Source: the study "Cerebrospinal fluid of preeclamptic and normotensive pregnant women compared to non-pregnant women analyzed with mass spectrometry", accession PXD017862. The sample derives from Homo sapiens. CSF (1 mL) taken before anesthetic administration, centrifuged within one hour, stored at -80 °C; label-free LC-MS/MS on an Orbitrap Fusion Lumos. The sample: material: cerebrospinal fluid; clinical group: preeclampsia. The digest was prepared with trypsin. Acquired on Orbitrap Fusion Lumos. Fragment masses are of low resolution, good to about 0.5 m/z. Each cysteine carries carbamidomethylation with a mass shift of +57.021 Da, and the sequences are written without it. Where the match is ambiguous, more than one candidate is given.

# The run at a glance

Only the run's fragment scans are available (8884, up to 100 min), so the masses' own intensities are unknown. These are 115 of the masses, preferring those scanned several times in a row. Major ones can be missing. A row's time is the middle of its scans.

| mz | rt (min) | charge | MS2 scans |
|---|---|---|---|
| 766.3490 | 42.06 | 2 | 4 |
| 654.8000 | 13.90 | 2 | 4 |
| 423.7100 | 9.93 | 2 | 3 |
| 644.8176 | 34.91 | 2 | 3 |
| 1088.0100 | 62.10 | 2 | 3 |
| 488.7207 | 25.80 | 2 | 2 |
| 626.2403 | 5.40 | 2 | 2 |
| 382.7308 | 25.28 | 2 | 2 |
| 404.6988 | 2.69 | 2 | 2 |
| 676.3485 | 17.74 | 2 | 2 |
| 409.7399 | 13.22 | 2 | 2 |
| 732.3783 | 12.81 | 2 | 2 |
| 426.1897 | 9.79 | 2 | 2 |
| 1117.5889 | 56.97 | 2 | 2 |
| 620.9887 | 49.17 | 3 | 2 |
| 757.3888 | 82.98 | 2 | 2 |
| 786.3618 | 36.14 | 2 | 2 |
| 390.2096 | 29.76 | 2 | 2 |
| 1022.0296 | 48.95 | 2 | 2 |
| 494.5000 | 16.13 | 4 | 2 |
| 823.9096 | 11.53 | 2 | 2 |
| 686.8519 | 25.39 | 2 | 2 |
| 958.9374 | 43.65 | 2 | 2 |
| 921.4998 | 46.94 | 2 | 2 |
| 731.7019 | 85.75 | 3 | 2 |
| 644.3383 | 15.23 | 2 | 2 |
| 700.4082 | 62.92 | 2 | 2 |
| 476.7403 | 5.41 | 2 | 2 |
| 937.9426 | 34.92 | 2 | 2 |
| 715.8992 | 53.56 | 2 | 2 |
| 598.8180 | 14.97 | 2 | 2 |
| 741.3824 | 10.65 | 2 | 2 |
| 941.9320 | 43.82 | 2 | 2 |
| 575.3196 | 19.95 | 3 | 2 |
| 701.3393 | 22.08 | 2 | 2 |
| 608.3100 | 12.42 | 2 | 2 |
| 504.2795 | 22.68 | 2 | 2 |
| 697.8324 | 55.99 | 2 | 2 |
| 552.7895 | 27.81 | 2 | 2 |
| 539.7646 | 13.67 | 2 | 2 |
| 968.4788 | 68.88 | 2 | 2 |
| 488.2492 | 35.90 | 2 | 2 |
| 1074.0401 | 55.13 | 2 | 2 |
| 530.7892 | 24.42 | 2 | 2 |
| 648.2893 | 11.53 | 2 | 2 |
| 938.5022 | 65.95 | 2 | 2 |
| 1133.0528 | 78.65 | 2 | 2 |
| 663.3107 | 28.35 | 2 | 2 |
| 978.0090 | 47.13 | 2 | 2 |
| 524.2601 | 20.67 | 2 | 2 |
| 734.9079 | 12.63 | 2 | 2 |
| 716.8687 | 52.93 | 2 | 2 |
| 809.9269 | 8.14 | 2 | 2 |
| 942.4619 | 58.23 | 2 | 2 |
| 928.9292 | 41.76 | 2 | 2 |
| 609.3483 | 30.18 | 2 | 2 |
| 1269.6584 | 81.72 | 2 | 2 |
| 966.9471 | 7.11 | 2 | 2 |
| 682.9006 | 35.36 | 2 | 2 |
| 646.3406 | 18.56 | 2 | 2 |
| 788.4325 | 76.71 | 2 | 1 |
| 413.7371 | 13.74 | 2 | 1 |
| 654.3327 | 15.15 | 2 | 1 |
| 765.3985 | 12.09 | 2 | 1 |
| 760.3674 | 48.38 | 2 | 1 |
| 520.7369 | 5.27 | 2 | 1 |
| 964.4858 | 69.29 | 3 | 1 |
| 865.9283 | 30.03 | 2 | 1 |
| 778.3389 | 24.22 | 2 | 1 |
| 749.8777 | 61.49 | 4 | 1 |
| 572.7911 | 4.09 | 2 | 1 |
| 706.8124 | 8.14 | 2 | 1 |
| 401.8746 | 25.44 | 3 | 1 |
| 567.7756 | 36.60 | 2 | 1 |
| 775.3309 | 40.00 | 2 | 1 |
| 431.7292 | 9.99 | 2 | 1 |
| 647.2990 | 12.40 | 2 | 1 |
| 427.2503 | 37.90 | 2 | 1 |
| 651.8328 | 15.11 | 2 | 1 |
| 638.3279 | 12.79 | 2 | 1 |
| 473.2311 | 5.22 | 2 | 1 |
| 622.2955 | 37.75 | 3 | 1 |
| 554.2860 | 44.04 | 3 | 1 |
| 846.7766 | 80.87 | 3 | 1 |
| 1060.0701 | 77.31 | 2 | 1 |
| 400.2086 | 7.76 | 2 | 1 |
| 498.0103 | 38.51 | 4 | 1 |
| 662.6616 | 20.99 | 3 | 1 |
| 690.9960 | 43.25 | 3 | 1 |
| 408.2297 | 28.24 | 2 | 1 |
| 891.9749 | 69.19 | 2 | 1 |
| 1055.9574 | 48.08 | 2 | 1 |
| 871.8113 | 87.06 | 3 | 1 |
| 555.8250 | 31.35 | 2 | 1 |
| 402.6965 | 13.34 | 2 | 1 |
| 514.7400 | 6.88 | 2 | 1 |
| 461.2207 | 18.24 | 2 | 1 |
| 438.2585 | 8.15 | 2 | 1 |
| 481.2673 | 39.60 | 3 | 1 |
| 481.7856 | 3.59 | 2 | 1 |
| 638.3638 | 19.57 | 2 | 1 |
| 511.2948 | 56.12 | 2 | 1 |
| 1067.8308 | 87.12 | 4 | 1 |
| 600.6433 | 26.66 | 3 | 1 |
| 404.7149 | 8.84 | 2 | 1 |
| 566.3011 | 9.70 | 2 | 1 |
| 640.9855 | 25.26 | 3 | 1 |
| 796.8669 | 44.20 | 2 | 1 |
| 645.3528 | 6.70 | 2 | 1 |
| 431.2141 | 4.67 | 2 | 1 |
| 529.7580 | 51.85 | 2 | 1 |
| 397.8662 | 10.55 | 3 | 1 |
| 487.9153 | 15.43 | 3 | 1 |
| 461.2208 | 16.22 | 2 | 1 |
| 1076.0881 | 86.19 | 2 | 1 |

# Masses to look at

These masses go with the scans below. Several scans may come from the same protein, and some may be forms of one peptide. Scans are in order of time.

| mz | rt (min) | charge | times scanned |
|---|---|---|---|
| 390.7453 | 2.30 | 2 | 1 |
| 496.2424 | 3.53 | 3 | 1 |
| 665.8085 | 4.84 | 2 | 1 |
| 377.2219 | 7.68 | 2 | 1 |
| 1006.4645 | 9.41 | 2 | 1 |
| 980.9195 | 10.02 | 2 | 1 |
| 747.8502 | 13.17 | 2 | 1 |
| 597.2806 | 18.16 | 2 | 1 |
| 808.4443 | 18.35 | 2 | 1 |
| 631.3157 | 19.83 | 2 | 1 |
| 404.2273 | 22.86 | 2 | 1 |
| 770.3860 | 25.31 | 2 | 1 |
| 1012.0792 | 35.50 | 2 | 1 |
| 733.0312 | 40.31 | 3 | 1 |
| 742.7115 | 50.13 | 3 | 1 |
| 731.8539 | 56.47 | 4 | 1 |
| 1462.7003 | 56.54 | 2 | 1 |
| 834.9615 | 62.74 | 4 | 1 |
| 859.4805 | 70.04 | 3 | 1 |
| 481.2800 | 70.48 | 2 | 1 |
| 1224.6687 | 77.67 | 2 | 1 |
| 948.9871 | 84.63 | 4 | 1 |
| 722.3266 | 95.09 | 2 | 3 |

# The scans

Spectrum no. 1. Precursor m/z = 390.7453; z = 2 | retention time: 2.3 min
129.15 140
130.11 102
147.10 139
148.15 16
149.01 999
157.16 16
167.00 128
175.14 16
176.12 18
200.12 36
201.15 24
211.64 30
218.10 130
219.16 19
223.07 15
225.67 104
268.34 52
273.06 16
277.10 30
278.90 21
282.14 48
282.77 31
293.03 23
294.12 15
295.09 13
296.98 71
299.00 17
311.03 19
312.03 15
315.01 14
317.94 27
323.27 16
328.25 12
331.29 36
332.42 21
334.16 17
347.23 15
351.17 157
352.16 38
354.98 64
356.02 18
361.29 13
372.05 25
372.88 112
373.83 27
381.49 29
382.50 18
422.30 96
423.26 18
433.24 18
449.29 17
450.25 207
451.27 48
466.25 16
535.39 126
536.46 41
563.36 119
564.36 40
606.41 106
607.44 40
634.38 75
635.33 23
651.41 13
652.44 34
Putative peptide: RGHVLAK
Posterior probability: 0.98
Competing matches: none found
Protein: Insulin-like growth factor 2 (IGF2, P01344)
Ion assignments:
129.15 → a1
147.10 → y1
200.12 → y2-H2O
218.10 → y2
225.67 → b4++
331.29 → y3
351.17 → b3
352.16 → b3 isotope
422.30 → a4
450.25 → b4
451.27 → b4 isotope
535.39 → a5
563.36 → b5
564.36 → b5 isotope
606.41 → a6 or y6-H2O
634.38 → b6
635.33 → b6 isotope

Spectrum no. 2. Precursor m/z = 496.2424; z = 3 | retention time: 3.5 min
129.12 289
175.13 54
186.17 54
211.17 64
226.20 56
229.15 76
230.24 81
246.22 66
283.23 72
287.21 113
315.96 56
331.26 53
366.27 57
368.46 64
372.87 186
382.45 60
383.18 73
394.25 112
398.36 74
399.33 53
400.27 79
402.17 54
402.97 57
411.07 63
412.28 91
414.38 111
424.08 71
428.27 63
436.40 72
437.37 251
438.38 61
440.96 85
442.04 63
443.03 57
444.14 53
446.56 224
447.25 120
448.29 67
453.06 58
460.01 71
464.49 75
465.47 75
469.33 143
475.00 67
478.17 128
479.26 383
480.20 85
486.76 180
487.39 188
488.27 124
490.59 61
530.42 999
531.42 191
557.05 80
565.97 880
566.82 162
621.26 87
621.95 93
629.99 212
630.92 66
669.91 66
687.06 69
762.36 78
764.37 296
Putative peptide: GGNQASVENGNAGRR
Posterior probability: 0.99
Competing matches: none found
Protein: Extracellular superoxide dismutase [Cu-Zn] (SOD3, P08294)
Ion assignments:
175.13 → y1
229.15 → b3
230.24 → y4++
287.21 → y5++
331.26 → y2
372.87 → y7++
437.37 → y8++
486.76 → y9++
530.42 → y10++
565.97 → y11++
629.99 → y12++
687.06 → y13++

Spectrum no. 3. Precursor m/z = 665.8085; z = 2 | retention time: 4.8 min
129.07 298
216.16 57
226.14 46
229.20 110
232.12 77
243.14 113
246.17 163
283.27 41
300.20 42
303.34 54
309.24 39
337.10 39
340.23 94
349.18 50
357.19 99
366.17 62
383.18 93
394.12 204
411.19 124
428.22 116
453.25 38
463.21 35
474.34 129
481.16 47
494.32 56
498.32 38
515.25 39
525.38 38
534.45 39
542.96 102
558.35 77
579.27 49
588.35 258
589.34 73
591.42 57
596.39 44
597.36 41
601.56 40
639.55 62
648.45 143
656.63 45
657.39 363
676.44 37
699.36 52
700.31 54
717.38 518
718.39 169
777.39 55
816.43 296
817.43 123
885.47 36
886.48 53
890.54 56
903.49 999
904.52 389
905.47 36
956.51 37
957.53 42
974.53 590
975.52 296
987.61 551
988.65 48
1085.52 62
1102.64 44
Putative peptide: GGNQASVENGNAGR
Posterior probability: 0.99
Competing matches: none found
Protein: Extracellular superoxide dismutase [Cu-Zn] (SOD3, P08294)
Ion assignments:
229.20 → b3
232.12 → y2
303.34 → y3
340.23 → b4-NH3
357.19 → b4
411.19 → b5-NH3
428.22 → b5
474.34 → y5
498.32 → b6-NH3
515.25 → b6
542.96 → y11-H2O++
588.35 → y6
589.34 → y6 isotope
596.39 → b7-H2O
699.36 → y7-H2O
700.31 → y7-NH3
717.38 → y7
718.39 → y7 isotope
816.43 → y8
817.43 → y8 isotope
885.47 → y9-H2O
903.49 → y9
904.52 → y9 isotope
956.51 → y10-H2O
957.53 → y10-NH3
974.53 → y10
975.52 → y10 isotope
1085.52 → y11-NH3
1102.64 → y11

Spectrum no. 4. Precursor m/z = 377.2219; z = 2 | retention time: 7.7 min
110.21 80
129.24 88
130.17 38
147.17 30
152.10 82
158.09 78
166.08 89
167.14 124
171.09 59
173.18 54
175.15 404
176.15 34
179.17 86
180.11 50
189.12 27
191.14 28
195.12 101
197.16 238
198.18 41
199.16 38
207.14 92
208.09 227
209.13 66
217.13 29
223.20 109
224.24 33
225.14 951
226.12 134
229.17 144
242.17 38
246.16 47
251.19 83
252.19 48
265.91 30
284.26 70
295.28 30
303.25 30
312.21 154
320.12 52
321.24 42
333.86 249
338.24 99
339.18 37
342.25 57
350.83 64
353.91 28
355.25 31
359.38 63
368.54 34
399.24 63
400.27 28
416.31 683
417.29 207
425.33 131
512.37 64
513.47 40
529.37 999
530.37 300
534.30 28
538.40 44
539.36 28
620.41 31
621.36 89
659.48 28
Putative peptide: SHVAALR
Posterior probability: 0.90
Competing matches: none found
Protein: Serine/threonine-protein kinase TNNI3K (TNNI3K, Q59H18)
Ion assignments:
110.21 → H immonium
158.09 → y1-NH3
175.15 → y1
197.16 → a2
207.14 → b2-H2O
225.14 → b2
333.86 → y6++
342.25 → y3-NH3
359.38 → y3
512.37 → y5-NH3
529.37 → y5
530.37 → y5 isotope

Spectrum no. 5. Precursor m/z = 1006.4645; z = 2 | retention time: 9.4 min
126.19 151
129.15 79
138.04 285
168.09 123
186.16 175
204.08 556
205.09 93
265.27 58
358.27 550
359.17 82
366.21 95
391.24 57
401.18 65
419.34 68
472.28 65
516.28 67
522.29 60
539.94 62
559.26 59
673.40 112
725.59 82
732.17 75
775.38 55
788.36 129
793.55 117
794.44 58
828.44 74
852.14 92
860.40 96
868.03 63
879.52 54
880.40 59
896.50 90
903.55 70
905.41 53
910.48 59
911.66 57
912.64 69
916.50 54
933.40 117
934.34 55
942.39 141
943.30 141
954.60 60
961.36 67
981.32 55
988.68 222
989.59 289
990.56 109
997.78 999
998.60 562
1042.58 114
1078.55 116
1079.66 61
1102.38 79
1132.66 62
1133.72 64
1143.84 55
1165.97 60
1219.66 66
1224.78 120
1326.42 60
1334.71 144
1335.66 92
Putative peptide: EYGSLKDSTKDDNSNPGGK
Posterior probability: 0.99
Competing matches: none found
Protein: Secretogranin-3 (SCG3, Q8WXD2)
Ion assignments:
129.15 → y1-H2O
186.16 → y2-H2O
204.08 → y2
265.27 → a2
358.27 → y4
359.17 → y4 isotope
419.34 → b4-H2O
472.28 → y5
516.28 → y10++
522.29 → a5
559.26 → y6
673.40 → y7
732.17 → y14++
775.38 → b7-H2O
788.36 → y8
793.55 → b7
794.44 → b7 isotope
860.40 → y17++
880.40 → b8
903.55 → y9
942.39 → y18++
981.32 → b9
997.78 → precursor-H2O++
1132.66 → y11
1219.66 → y12
1224.78 → b11
1334.71 → y13
1335.66 → y13 isotope

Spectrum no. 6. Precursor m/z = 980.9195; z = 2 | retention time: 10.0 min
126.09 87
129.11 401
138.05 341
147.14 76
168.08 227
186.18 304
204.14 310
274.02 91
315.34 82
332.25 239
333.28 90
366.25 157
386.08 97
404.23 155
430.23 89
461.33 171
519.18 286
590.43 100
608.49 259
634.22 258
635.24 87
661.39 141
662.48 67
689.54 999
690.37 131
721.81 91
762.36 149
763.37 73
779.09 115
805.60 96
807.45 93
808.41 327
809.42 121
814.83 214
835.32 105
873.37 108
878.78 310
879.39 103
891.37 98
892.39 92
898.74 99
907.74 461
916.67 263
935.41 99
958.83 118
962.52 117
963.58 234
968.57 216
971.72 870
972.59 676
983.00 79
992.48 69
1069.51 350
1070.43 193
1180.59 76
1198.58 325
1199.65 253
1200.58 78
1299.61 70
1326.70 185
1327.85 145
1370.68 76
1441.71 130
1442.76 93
Putative peptide: SSLDSNSSEMAIMM[+15.9949]GADAK
Posterior probability: 0.60
Competing matches: SSLDSNSSEM[+15.9949]AIMMGADAK, 0.25
Protein: DENN domain-containing protein 4C (DENND4C, Q5VZ89)
Ion assignments (top candidate):
129.11 → y1-H2O
315.34 → y3-H2O
404.23 → y4
461.33 → y5
590.43 → y6-H2O
608.49 → y6
907.74 → b9
971.72 → precursor-H2O++

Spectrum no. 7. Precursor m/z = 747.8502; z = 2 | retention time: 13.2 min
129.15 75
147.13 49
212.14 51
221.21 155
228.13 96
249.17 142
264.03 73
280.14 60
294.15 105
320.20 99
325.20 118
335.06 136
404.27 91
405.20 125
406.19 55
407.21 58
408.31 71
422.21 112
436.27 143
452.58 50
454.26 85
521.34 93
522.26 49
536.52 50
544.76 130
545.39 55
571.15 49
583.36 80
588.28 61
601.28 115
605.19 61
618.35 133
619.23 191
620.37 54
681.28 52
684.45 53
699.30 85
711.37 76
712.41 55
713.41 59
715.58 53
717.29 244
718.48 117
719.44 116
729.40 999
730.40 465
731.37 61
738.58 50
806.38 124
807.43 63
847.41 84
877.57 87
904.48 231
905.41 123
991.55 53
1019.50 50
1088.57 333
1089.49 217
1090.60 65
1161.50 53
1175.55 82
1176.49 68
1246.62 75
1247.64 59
Putative peptide: TFASPNASGSGNTGAR
Posterior probability: 0.99
Competing matches: none found
Protein: Uncharacterized protein C11orf87 (C11orf87, Q6NUJ2)
Ion assignments:
221.21 → a2
228.13 → y2-H2O
249.17 → b2
320.20 → b3
404.27 → y4
407.21 → b4
544.76 → y12++
588.28 → y13++
601.28 → b6-NH3
618.35 → b6
806.38 → y9
807.43 → y9 isotope
877.57 → y10
991.55 → y11
1088.57 → y12
1089.49 → y12 isotope
1175.55 → y13
1176.49 → y13 isotope
1246.62 → y14
1247.64 → y14 isotope

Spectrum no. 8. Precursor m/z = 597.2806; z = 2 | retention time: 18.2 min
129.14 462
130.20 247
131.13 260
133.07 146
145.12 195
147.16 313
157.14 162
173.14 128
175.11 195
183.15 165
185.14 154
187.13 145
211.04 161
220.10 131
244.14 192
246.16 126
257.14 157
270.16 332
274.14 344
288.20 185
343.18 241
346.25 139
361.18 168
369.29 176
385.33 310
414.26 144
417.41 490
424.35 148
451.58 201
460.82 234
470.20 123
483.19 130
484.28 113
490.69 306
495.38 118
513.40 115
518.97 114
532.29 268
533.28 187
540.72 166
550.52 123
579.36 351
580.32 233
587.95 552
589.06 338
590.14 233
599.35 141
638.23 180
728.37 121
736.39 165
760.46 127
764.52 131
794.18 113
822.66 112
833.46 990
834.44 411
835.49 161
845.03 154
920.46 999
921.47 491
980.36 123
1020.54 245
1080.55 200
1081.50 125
Putative peptide: ICSPGFYGHR
Posterior probability: 0.99
Competing matches: none found
Protein: Multiple epidermal growth factor-like domains protein 10 (MEGF10, Q96KG7)
Ion assignments:
157.14 → y1-H2O
175.11 → y1
246.16 → a2
274.14 → b2
343.18 → b3-H2O
361.18 → b3
369.29 → y3
417.41 → y7++
460.82 → y8++
532.29 → y4
540.72 → y9++
587.95 → precursor-H2O++
736.39 → y6
833.46 → y7
834.44 → y7 isotope
920.46 → y8
921.47 → y8 isotope
1080.55 → y9
1081.50 → y9 isotope

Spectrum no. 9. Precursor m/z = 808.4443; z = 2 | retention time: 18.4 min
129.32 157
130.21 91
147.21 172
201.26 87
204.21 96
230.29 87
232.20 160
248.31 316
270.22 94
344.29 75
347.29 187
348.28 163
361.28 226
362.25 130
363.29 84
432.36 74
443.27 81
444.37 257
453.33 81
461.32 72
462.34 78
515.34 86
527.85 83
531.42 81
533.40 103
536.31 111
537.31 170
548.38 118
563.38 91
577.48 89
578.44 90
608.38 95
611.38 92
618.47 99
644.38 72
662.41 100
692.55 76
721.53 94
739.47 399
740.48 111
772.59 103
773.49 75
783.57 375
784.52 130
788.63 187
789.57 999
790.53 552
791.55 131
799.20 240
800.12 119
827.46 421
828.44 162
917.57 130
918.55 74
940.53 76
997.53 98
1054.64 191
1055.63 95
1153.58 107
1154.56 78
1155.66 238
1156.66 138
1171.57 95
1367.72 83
Putative peptide: RLGADWKLLTDAEK
Posterior probability: 0.99
Competing matches: none found
Protein: Transcription factor SOX-3 (SOX3, P41225)
Ion assignments:
129.32 → a1 or y1-H2O
147.21 → y1
270.22 → b2
347.29 → y3
444.37 → y4-H2O
462.34 → y4
563.38 → y5
789.57 → y7
790.53 → y7 isotope
827.46 → b7
828.44 → b7 isotope
917.57 → y8
918.55 → y8 isotope
940.53 → b8

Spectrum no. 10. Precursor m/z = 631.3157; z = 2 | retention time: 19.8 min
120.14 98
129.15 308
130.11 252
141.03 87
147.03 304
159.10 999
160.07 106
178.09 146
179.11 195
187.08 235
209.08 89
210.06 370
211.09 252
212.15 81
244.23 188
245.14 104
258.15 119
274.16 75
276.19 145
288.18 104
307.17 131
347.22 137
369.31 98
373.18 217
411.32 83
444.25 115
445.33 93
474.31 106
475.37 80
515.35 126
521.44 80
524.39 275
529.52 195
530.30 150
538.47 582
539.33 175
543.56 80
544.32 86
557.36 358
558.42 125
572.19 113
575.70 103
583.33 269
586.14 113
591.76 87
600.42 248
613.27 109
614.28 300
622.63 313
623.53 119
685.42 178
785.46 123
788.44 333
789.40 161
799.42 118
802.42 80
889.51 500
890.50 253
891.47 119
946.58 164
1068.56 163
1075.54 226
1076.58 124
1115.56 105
Putative peptide: EKNTSEVTEPK
Posterior probability: 0.65
Competing matches: SVCINPLM[+15.9949]SPK, 0.05; KENTSEVTEPK, 0.05
Protein: Uncharacterized protein CXorf58 (CXorf58, Q96LI9), if the peptide is right
Ion assignments (top candidate):
129.15 → y1-H2O
147.03 → y1
244.23 → y2
258.15 → b2
373.18 → y3
474.31 → y4
622.63 → precursor-H2O++
685.42 → y6-NH3
788.44 → b7
789.40 → y7
889.51 → b8
890.50 → y8
891.47 → y8 isotope
1115.56 → b10

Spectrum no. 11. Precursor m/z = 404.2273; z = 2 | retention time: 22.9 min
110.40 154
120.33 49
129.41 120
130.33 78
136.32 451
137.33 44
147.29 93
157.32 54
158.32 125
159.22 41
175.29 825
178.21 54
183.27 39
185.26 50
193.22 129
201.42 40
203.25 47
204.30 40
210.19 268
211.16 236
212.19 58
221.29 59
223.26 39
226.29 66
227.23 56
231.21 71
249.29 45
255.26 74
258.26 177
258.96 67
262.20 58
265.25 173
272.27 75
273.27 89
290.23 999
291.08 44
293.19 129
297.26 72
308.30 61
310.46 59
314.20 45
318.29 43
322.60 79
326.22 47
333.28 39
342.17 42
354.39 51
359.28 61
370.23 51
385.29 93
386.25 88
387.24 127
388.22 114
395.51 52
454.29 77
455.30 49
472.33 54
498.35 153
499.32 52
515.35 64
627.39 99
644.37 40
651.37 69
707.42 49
Putative peptide: VHALDPR
Posterior probability: 0.90
Competing matches: none found
Protein: Protein mab-21-like 4 (MAB21L4, Q08AI8)
Ion assignments:
175.29 → y1
255.26 → y2-NH3
272.27 → y2
290.23 → b3-H2O
308.30 → b3
370.23 → y3-NH3
387.24 → y3

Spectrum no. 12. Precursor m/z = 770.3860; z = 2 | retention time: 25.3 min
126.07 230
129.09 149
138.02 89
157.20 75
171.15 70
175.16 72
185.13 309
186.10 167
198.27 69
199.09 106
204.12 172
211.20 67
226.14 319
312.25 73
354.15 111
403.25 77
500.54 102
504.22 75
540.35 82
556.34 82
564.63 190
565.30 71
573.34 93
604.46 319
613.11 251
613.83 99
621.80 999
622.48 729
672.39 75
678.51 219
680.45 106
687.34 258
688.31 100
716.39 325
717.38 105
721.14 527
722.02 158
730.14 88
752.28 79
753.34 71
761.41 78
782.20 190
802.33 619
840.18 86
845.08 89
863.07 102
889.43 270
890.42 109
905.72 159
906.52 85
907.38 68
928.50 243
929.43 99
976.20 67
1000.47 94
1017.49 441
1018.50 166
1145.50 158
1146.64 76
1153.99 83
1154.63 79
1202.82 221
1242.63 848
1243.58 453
Putative peptide: LAIPQQSDFHNNR
Posterior probability: 0.99
Competing matches: none found
Protein: Macrophage colony-stimulating factor 1 receptor (CSF1R, P07333)
Ion assignments:
175.16 → y1
185.13 → b2
403.25 → y3
540.35 → y4
573.34 → y9++
621.80 → y10++
678.51 → y11++
687.34 → y5
688.31 → y5 isotope
761.41 → precursor-H2O++
802.33 → y6
889.43 → y7
890.42 → y7 isotope
1000.47 → b9 or y8-NH3
1017.49 → y8
1018.50 → y8 isotope
1145.50 → y9
1146.64 → y9 isotope
1242.63 → y10
1243.58 → y10 isotope

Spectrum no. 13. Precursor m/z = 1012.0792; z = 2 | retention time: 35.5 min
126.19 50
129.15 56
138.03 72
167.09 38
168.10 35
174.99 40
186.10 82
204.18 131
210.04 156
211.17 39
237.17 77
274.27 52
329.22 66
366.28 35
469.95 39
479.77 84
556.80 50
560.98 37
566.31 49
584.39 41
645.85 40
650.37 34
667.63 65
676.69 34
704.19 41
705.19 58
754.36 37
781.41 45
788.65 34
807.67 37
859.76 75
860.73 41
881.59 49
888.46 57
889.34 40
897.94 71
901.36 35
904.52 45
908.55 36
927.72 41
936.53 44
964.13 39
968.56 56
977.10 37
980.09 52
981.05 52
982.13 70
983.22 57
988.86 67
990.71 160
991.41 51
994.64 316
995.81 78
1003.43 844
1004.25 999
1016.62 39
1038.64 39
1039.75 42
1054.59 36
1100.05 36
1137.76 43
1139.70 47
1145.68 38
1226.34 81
Putative peptide: QTGPISATLVMTRPIKGPR
Posterior probability: 0.90
Competing matches: none found
Protein: Fibulin-5 (FBLN5, Q9UBX5)
Ion assignments:
329.22 → y3
366.28 → b4-H2O
566.31 → b6-H2O
584.39 → b6
650.37 → y6-NH3
667.63 → y6
968.56 → b10
1003.43 → precursor-H2O++
1038.64 → y9-NH3
1137.76 → y10-NH3

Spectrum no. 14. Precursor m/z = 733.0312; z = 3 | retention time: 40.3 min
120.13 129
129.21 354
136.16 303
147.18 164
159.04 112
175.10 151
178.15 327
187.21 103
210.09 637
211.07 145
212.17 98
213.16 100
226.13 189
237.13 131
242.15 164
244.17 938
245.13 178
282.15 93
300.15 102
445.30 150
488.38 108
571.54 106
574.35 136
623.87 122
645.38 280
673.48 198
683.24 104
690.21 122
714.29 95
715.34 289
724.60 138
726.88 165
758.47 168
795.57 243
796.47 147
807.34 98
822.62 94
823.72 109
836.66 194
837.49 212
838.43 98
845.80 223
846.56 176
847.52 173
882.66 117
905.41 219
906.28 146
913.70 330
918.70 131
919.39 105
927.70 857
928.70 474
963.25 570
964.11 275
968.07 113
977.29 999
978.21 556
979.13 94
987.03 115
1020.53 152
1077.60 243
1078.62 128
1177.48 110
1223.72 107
Putative peptide: KAEDCFRAAALASGCTVEIK
Posterior probability: 0.65
Competing matches: none found
Protein: Xaa-Arg dipeptidase (PM20D2, Q8IYS1), if the peptide is right
Ion assignments:
120.13 → F immonium
147.18 → y1
724.60 → b14++
726.88 → precursor-H2O+++

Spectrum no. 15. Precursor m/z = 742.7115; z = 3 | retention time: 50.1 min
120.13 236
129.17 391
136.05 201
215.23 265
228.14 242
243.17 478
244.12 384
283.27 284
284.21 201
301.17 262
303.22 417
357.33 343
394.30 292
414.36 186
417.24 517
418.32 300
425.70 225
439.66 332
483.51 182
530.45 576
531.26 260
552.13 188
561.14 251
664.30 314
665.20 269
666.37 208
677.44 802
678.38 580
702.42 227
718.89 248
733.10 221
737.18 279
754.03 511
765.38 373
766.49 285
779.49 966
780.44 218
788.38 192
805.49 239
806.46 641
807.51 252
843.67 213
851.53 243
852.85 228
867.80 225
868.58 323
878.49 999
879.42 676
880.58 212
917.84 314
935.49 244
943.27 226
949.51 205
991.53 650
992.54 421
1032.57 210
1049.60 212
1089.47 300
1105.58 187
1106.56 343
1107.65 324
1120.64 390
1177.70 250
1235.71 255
Putative peptide: KNSSIIGDYKQICSQLSER
Posterior probability: 0.90
Competing matches: none found
Protein: Rab GTPase-activating protein 1 (RABGAP1, Q9Y3P9)
Ion assignments:
136.05 → Y immonium
215.23 → a2
243.17 → b2
417.24 → b4
530.45 → b5
531.26 → b5 isotope
561.14 → y9++
702.42 → y6-NH3
879.42 → y7
880.58 → y7 isotope
1049.60 → y18++
1106.56 → b10
1120.64 → y9

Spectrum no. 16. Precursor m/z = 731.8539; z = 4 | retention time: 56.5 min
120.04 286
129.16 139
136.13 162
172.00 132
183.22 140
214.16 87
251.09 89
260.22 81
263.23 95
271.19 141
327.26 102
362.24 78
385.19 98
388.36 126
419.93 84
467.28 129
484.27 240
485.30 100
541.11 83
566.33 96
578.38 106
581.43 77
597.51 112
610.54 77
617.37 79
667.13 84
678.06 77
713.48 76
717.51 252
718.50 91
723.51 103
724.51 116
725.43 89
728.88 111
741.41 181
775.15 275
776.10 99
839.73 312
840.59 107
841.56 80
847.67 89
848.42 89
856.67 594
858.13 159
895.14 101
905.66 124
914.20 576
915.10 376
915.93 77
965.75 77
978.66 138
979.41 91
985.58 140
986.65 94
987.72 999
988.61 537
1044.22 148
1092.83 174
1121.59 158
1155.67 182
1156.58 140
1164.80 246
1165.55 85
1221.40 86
Putative peptide: NGVNVISGPIFDYDYDGLHDTEDKIK
Posterior probability: 0.99
Competing matches: none found
Protein: Autotaxin (ENPP2, Q13822)
Ion assignments:
120.04 → F immonium
129.16 → y1-H2O
136.13 → Y immonium
172.00 → b2
260.22 → y2
271.19 → b3
385.19 → b4
388.36 → y3
467.28 → b5-NH3
484.27 → b5
578.38 → y10++
597.51 → b6
713.48 → a8
717.51 → y12++
728.88 → y18+++
741.41 → b8
775.15 → y13++
847.67 → y22+++ or y14-H2O++
848.42 → y7
856.67 → y14++
914.20 → y15++ or b17++
978.66 → y16-H2O++
985.58 → y8
986.65 → y8 isotope
987.72 → y16++
1044.22 → y17++
1092.83 → y18++
1155.67 → y10
1156.58 → y10 isotope
1164.80 → y20++
1221.40 → y21++

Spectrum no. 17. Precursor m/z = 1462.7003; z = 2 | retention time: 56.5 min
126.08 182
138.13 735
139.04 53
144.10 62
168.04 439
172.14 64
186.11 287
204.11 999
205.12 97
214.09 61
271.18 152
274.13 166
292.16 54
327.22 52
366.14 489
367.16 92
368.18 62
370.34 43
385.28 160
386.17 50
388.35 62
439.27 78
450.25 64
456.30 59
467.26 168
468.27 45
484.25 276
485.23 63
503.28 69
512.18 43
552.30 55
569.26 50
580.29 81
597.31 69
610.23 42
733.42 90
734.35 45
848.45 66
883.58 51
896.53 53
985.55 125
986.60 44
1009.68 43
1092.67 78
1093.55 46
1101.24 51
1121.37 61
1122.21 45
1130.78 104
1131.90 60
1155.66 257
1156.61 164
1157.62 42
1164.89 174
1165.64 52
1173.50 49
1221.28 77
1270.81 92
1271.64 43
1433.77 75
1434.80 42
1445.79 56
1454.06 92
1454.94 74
Same neutral mass as scan 16, in a different charge state and at about the same time. Recurring here: scan 16's b6, y3, y7, y8, y10, y18++, y20++ and y21++.
Putative peptide: NGVNVISGPIFDYDYDGLHDTEDKIK
Posterior probability: 0.99
Competing matches: none found
Protein: Autotaxin (ENPP2, Q13822)
Ion assignments:
144.10 → a2
172.14 → b2
271.18 → b3
370.34 → y3-H2O
385.28 → b4
386.17 → b4 isotope
388.35 → y3
456.30 → a5
467.26 → b5-NH3
468.27 → b5-NH3 isotope
484.25 → b5
485.23 → b5 isotope
503.28 → y4
580.29 → b6-NH3
597.31 → b6
733.42 → y6
734.35 → y6 isotope
848.45 → y7
985.55 → y8
986.60 → y8 isotope
1092.67 → y18++
1155.66 → y10
1156.61 → y10 isotope
1164.89 → y20++
1221.28 → y21++
1270.81 → y11 or y22++
1433.77 → y12
1434.80 → y12 isotope
1454.06 → precursor-H2O++

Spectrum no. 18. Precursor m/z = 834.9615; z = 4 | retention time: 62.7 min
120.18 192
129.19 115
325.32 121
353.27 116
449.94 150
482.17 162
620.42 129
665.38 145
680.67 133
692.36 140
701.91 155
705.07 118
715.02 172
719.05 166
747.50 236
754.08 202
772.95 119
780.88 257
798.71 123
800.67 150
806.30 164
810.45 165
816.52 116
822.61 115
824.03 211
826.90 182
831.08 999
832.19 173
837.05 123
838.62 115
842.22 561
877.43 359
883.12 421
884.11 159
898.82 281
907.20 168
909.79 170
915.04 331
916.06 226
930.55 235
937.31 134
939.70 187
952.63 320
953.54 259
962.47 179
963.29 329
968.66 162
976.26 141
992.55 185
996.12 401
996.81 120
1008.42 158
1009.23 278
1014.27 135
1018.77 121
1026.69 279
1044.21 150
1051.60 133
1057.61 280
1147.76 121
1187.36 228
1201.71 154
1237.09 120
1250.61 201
Putative peptide: TWGFRAPNLVVSVLGGSGGPVLQTWLQDLLR
Posterior probability: 0.90
Competing matches: none found
Protein: Transient receptor potential cation channel subfamily M member 4 (TRPM4, Q8TD43)
Ion assignments:
120.18 → F immonium
816.52 → b7
842.22 → y15++
930.55 → b8
996.12 → y19-H2O++

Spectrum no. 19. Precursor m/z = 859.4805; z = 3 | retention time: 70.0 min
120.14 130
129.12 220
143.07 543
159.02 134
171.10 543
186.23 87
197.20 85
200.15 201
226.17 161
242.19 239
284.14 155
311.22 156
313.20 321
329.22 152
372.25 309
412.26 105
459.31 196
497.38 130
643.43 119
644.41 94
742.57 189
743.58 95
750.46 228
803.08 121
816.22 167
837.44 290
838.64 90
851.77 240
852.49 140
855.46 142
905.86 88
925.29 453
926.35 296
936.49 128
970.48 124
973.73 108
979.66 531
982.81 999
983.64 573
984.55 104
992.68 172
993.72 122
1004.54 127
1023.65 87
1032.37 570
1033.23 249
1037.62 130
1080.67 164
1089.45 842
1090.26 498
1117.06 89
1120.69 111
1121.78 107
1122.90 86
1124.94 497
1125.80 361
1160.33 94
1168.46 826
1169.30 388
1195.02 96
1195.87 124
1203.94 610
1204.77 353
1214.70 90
Putative peptide: GLASANVDFAFSLYKHLVALSPKK
Posterior probability: 0.99
Competing matches: none found
Protein: Corticosteroid-binding globulin (SERPINA6, P08185)
Ion assignments:
120.14 → F immonium
129.12 → y1-H2O
143.07 → a2
171.10 → b2
242.19 → b3
311.22 → b4-H2O
329.22 → b4
372.25 → y3
459.31 → y4
643.43 → y6
742.57 → y7 or y13++
750.46 → y20+++
803.08 → y22+++
816.22 → y14++
851.77 → y15++
852.49 → b16-H2O++
855.46 → y8
925.29 → y16++
973.73 → y17-H2O++
982.81 → y17++
992.68 → y9
993.72 → y9 isotope
1032.37 → y18++
1089.45 → y19++
1120.69 → y10
1124.94 → y20++
1168.46 → y21++
1203.94 → y22++

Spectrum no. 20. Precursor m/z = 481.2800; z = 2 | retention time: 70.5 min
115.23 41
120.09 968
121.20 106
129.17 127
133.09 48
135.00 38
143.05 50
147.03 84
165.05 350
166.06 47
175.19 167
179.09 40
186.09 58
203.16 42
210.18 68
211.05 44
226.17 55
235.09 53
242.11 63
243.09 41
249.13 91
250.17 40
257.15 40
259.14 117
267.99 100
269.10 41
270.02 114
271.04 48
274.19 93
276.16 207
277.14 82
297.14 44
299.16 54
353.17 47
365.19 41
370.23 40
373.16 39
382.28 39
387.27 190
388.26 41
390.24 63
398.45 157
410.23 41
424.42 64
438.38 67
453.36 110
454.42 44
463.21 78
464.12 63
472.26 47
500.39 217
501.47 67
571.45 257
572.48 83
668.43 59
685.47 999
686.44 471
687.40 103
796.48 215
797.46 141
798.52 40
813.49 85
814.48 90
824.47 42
Putative peptide: KIMKANEK
Posterior probability: 0.75
Competing matches: none found
Protein: DNA-directed RNA polymerase III subunit RPC2 (POLR3B, Q9NW08), if the peptide is right
Ion assignments:
129.17 → y1-H2O
147.03 → y1
242.11 → b2
259.14 → y2-NH3
276.16 → y2
390.24 → y3
668.43 → b6-H2O

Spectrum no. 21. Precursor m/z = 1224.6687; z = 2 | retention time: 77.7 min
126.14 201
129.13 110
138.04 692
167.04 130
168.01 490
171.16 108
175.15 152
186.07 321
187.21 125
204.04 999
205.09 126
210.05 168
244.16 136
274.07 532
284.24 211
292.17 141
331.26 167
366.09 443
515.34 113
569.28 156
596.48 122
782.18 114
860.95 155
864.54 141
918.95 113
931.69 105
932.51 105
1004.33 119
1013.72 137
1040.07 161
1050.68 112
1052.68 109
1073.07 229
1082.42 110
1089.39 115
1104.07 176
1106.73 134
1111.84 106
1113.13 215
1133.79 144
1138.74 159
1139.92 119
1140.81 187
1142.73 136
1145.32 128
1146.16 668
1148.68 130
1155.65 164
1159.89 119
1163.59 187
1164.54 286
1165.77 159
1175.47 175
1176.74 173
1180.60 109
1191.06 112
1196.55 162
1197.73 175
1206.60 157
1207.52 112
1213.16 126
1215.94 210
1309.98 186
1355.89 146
Relative to scan 19, the neutral mass is about 128.10 Da lighter. Shared peaks include scan 19's b2. Moved by the same mass, divided by the ion's charge: that scan's y3 to 244.16 (y2 here), y4 to 331.26 (y3 here), y6 to 515.34 (y5 here), y9 to 864.54 (y8 here), y16++ to 860.95 (y15++ here).
Putative peptide: GLASANVDFAFSLYKHLVALSPK
Posterior probability: 0.99
Competing matches: none found
Protein: Corticosteroid-binding globulin (SERPINA6, P08185)
Ion assignments:
129.13 → y1-H2O
171.16 → b2
244.16 → y2
331.26 → y3
515.34 → y5
596.48 → b7-NH3 or y6-H2O
860.95 → y15++
864.54 → y8
1104.07 → y20++
1138.74 → y10-NH3
1139.92 → y10-NH3 isotope
1155.65 → y10
1163.59 → b12-NH3
1180.60 → b12
1215.94 → precursor-H2O++
1355.89 → y12

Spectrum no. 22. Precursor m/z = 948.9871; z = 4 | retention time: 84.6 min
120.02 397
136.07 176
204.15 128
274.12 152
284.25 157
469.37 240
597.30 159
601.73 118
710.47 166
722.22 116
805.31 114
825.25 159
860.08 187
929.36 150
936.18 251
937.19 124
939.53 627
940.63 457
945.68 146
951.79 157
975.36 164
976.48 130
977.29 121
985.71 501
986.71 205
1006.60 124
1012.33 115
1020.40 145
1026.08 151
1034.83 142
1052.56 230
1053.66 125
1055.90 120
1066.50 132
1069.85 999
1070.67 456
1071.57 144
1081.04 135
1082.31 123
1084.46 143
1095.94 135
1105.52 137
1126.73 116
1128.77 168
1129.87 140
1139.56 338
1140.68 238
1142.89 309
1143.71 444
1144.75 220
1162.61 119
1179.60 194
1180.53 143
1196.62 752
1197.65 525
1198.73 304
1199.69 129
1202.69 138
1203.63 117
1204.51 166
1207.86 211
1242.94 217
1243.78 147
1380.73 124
Putative peptide: YSLTYIYTGLSKHVEDVPAFQALGSLNDLQFFR
Posterior probability: 0.99
Competing matches: none found
Protein: Zinc-alpha-2-glycoprotein (AZGP1, P25311)
Ion assignments:
120.02 → F immonium
136.07 → Y immonium
469.37 → y3
597.30 → y4
710.47 → y5
936.18 → b16++
939.53 → y7
940.63 → y7 isotope
985.71 → b17++
1052.56 → y8
1053.66 → y8 isotope
1066.50 → b29+++
1069.85 → b19++
1084.46 → y19++
1139.56 → y9
1140.68 → y9 isotope
1142.89 → b20++
1179.60 → y10-NH3
1180.53 → y10-NH3 isotope
1196.62 → y10
1197.65 → y10 isotope
1242.94 → b22++
1380.73 → y12

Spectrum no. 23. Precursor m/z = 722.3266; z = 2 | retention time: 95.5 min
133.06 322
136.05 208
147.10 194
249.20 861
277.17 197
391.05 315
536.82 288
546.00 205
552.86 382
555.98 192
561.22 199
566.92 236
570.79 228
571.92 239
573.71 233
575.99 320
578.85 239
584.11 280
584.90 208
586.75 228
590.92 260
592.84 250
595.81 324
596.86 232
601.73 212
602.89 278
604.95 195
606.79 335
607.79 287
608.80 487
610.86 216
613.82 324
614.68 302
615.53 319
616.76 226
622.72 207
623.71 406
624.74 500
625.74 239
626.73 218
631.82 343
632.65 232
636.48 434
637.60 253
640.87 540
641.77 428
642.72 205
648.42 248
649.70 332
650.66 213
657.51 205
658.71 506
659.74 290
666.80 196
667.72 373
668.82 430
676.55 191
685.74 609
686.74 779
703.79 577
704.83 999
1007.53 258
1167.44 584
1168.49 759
Putative peptide: none found

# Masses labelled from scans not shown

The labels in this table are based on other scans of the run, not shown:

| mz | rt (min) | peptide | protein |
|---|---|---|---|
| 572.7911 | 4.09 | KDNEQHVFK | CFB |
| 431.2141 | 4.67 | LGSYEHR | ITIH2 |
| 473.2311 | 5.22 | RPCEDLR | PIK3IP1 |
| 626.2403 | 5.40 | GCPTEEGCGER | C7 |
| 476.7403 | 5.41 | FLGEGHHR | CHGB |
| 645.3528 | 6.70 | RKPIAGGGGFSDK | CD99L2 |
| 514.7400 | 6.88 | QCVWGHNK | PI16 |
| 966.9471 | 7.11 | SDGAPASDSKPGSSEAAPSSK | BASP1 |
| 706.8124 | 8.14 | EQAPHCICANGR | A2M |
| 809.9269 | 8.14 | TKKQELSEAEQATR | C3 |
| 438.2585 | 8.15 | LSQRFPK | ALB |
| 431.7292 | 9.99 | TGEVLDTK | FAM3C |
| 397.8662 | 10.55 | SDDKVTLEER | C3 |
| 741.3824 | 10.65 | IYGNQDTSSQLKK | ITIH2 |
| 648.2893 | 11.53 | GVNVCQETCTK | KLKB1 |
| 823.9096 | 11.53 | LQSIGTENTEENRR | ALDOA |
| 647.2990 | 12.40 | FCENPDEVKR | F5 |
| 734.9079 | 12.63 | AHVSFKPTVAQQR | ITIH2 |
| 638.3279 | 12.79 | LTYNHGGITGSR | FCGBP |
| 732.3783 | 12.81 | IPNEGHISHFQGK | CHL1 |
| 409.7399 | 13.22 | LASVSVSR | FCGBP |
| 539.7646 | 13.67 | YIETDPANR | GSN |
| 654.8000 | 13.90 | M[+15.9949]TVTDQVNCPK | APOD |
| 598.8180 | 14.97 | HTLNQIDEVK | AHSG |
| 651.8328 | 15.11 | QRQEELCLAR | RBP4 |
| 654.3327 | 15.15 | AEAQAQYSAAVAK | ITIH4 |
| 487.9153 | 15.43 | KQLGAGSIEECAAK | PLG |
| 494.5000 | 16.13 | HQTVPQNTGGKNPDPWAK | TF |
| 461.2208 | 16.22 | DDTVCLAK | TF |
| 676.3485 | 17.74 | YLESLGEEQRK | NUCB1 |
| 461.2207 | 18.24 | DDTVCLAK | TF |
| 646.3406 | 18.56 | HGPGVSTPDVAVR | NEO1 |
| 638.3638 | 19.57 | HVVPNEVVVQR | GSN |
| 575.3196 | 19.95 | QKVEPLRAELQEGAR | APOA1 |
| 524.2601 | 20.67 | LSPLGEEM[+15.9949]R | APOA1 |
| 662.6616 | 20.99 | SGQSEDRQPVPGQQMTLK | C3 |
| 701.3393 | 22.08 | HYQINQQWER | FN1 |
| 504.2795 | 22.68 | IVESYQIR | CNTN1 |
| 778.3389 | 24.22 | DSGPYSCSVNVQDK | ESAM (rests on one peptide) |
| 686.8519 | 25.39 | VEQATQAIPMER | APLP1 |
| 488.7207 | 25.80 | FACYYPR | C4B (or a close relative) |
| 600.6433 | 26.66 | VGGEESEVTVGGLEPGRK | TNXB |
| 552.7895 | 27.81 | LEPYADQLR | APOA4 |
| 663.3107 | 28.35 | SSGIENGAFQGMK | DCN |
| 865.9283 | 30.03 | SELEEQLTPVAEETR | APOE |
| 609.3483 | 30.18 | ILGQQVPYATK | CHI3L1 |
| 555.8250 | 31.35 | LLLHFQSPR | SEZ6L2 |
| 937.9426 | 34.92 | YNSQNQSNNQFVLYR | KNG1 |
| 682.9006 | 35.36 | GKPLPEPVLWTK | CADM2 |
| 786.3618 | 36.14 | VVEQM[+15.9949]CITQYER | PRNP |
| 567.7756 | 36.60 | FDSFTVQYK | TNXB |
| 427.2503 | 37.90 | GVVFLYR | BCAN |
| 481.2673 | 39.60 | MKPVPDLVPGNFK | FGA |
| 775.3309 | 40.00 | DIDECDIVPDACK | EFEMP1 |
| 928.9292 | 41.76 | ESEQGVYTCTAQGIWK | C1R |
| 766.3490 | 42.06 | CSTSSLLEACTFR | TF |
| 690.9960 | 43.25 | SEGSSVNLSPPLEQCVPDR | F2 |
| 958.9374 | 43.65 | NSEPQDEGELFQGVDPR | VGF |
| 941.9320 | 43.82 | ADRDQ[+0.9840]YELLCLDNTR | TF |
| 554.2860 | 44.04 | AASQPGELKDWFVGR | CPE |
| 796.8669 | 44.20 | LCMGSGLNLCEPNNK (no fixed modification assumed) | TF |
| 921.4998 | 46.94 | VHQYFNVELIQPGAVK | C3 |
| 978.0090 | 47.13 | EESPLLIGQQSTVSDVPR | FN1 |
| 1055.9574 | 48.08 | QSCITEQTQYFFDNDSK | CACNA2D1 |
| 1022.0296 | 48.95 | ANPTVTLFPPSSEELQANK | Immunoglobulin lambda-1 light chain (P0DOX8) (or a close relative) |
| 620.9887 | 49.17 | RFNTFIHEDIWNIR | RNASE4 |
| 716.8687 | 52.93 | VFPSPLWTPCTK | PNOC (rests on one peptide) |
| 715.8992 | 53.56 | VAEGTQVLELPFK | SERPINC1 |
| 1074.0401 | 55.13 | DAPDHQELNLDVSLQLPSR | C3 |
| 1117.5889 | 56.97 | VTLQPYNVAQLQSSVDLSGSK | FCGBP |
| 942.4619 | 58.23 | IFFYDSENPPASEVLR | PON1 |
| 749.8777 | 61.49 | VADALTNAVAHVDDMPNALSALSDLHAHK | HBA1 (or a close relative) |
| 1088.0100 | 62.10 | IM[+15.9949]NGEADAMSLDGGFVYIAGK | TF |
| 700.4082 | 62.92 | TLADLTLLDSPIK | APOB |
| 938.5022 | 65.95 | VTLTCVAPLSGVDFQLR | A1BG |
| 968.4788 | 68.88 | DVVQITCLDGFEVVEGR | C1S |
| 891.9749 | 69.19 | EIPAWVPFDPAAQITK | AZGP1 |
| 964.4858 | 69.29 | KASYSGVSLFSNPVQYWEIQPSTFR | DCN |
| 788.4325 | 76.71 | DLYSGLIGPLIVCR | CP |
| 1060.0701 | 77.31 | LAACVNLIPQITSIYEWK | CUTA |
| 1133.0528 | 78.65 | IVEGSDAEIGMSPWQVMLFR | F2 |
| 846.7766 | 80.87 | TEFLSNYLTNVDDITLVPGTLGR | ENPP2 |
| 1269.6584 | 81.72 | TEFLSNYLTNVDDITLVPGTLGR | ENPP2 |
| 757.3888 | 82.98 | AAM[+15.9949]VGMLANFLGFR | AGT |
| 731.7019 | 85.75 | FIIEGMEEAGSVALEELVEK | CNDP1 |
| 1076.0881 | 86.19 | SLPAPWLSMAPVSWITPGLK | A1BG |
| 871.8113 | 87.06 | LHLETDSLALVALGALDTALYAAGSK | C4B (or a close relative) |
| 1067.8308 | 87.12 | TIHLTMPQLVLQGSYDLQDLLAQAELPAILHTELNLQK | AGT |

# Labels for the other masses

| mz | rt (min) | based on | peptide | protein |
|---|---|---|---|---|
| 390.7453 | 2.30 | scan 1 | RGHVLAK | IGF2 |
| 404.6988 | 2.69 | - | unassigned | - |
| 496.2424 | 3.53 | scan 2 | GGNQASVENGNAGRR | SOD3 |
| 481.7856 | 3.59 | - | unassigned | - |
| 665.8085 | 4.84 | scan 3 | GGNQASVENGNAGR | SOD3 |
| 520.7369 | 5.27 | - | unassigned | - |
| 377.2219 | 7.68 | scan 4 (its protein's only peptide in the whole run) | SHVAALR | TNNI3K (rests on one peptide) |
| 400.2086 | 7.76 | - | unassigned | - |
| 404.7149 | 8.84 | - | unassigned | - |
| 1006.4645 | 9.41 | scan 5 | EYGSLKDSTKDDNSNPGGK | SCG3 |
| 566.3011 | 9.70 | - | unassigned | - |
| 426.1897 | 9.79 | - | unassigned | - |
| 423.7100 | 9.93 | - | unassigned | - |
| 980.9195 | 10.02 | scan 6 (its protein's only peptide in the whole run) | SSLDSNSSEMAIMM[+15.9949]GADAK (site uncertain) | DENND4C (rests on one peptide) |
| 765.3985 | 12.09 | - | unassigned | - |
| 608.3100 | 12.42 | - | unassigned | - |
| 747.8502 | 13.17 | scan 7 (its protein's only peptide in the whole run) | TFASPNASGSGNTGAR | C11orf87 (rests on one peptide) |
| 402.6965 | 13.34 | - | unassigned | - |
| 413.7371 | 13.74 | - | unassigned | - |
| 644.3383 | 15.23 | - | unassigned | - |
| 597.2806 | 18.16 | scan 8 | ICSPGFYGHR | MEGF10 |
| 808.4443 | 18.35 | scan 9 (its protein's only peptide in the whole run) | RLGADWKLLTDAEK | SOX3 (rests on one peptide) |
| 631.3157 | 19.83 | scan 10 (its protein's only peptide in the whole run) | EKNTSEVTEPK (uncertain) | CXorf58, if the peptide is right (rests on one peptide) |
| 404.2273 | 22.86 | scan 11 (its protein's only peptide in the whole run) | VHALDPR | MAB21L4 (rests on one peptide) |
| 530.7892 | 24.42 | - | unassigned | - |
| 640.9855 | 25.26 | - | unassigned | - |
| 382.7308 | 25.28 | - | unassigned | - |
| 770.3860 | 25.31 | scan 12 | LAIPQQSDFHNNR | CSF1R |
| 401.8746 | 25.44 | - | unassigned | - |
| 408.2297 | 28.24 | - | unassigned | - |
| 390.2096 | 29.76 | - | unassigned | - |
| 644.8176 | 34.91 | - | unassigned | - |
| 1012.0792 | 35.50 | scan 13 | QTGPISATLVMTRPIKGPR | FBLN5 |
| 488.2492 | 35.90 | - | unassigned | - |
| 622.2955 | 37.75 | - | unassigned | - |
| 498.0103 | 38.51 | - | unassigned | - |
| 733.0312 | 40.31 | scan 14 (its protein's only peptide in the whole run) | KAEDCFRAAALASGCTVEIK (uncertain) | PM20D2, if the peptide is right (rests on one peptide) |
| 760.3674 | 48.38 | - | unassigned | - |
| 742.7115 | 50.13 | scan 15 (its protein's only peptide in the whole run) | KNSSIIGDYKQICSQLSER | RABGAP1 (rests on one peptide) |
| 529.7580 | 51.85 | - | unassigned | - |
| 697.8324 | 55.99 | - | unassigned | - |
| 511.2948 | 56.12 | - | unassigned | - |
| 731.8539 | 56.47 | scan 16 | NGVNVISGPIFDYDYDGLHDTEDKIK | ENPP2 |
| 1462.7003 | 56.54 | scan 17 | NGVNVISGPIFDYDYDGLHDTEDKIK | ENPP2 |
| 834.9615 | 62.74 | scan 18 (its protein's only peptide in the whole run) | TWGFRAPNLVVSVLGGSGGPVLQTWLQDLLR | TRPM4 (rests on one peptide) |
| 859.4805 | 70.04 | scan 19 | GLASANVDFAFSLYKHLVALSPKK | SERPINA6 |
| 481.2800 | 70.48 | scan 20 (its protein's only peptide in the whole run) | KIMKANEK (uncertain) | POLR3B, if the peptide is right (rests on one peptide) |
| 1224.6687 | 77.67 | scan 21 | GLASANVDFAFSLYKHLVALSPK | SERPINA6 |
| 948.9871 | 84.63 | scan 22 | YSLTYIYTGLSKHVEDVPAFQALGSLNDLQFFR | AZGP1 |
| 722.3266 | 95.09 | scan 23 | unassigned | - |

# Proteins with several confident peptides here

- Scans 2 and 3: 2 peptides of Extracellular superoxide dismutase [Cu-Zn] (SOD3, P08294). These scans cover residues 190-204 of its 240 residues.
- Scans 19 and 21: 2 peptides of Corticosteroid-binding globulin (SERPINA6, P08185). These scans cover residues 38-61 of its 405 residues.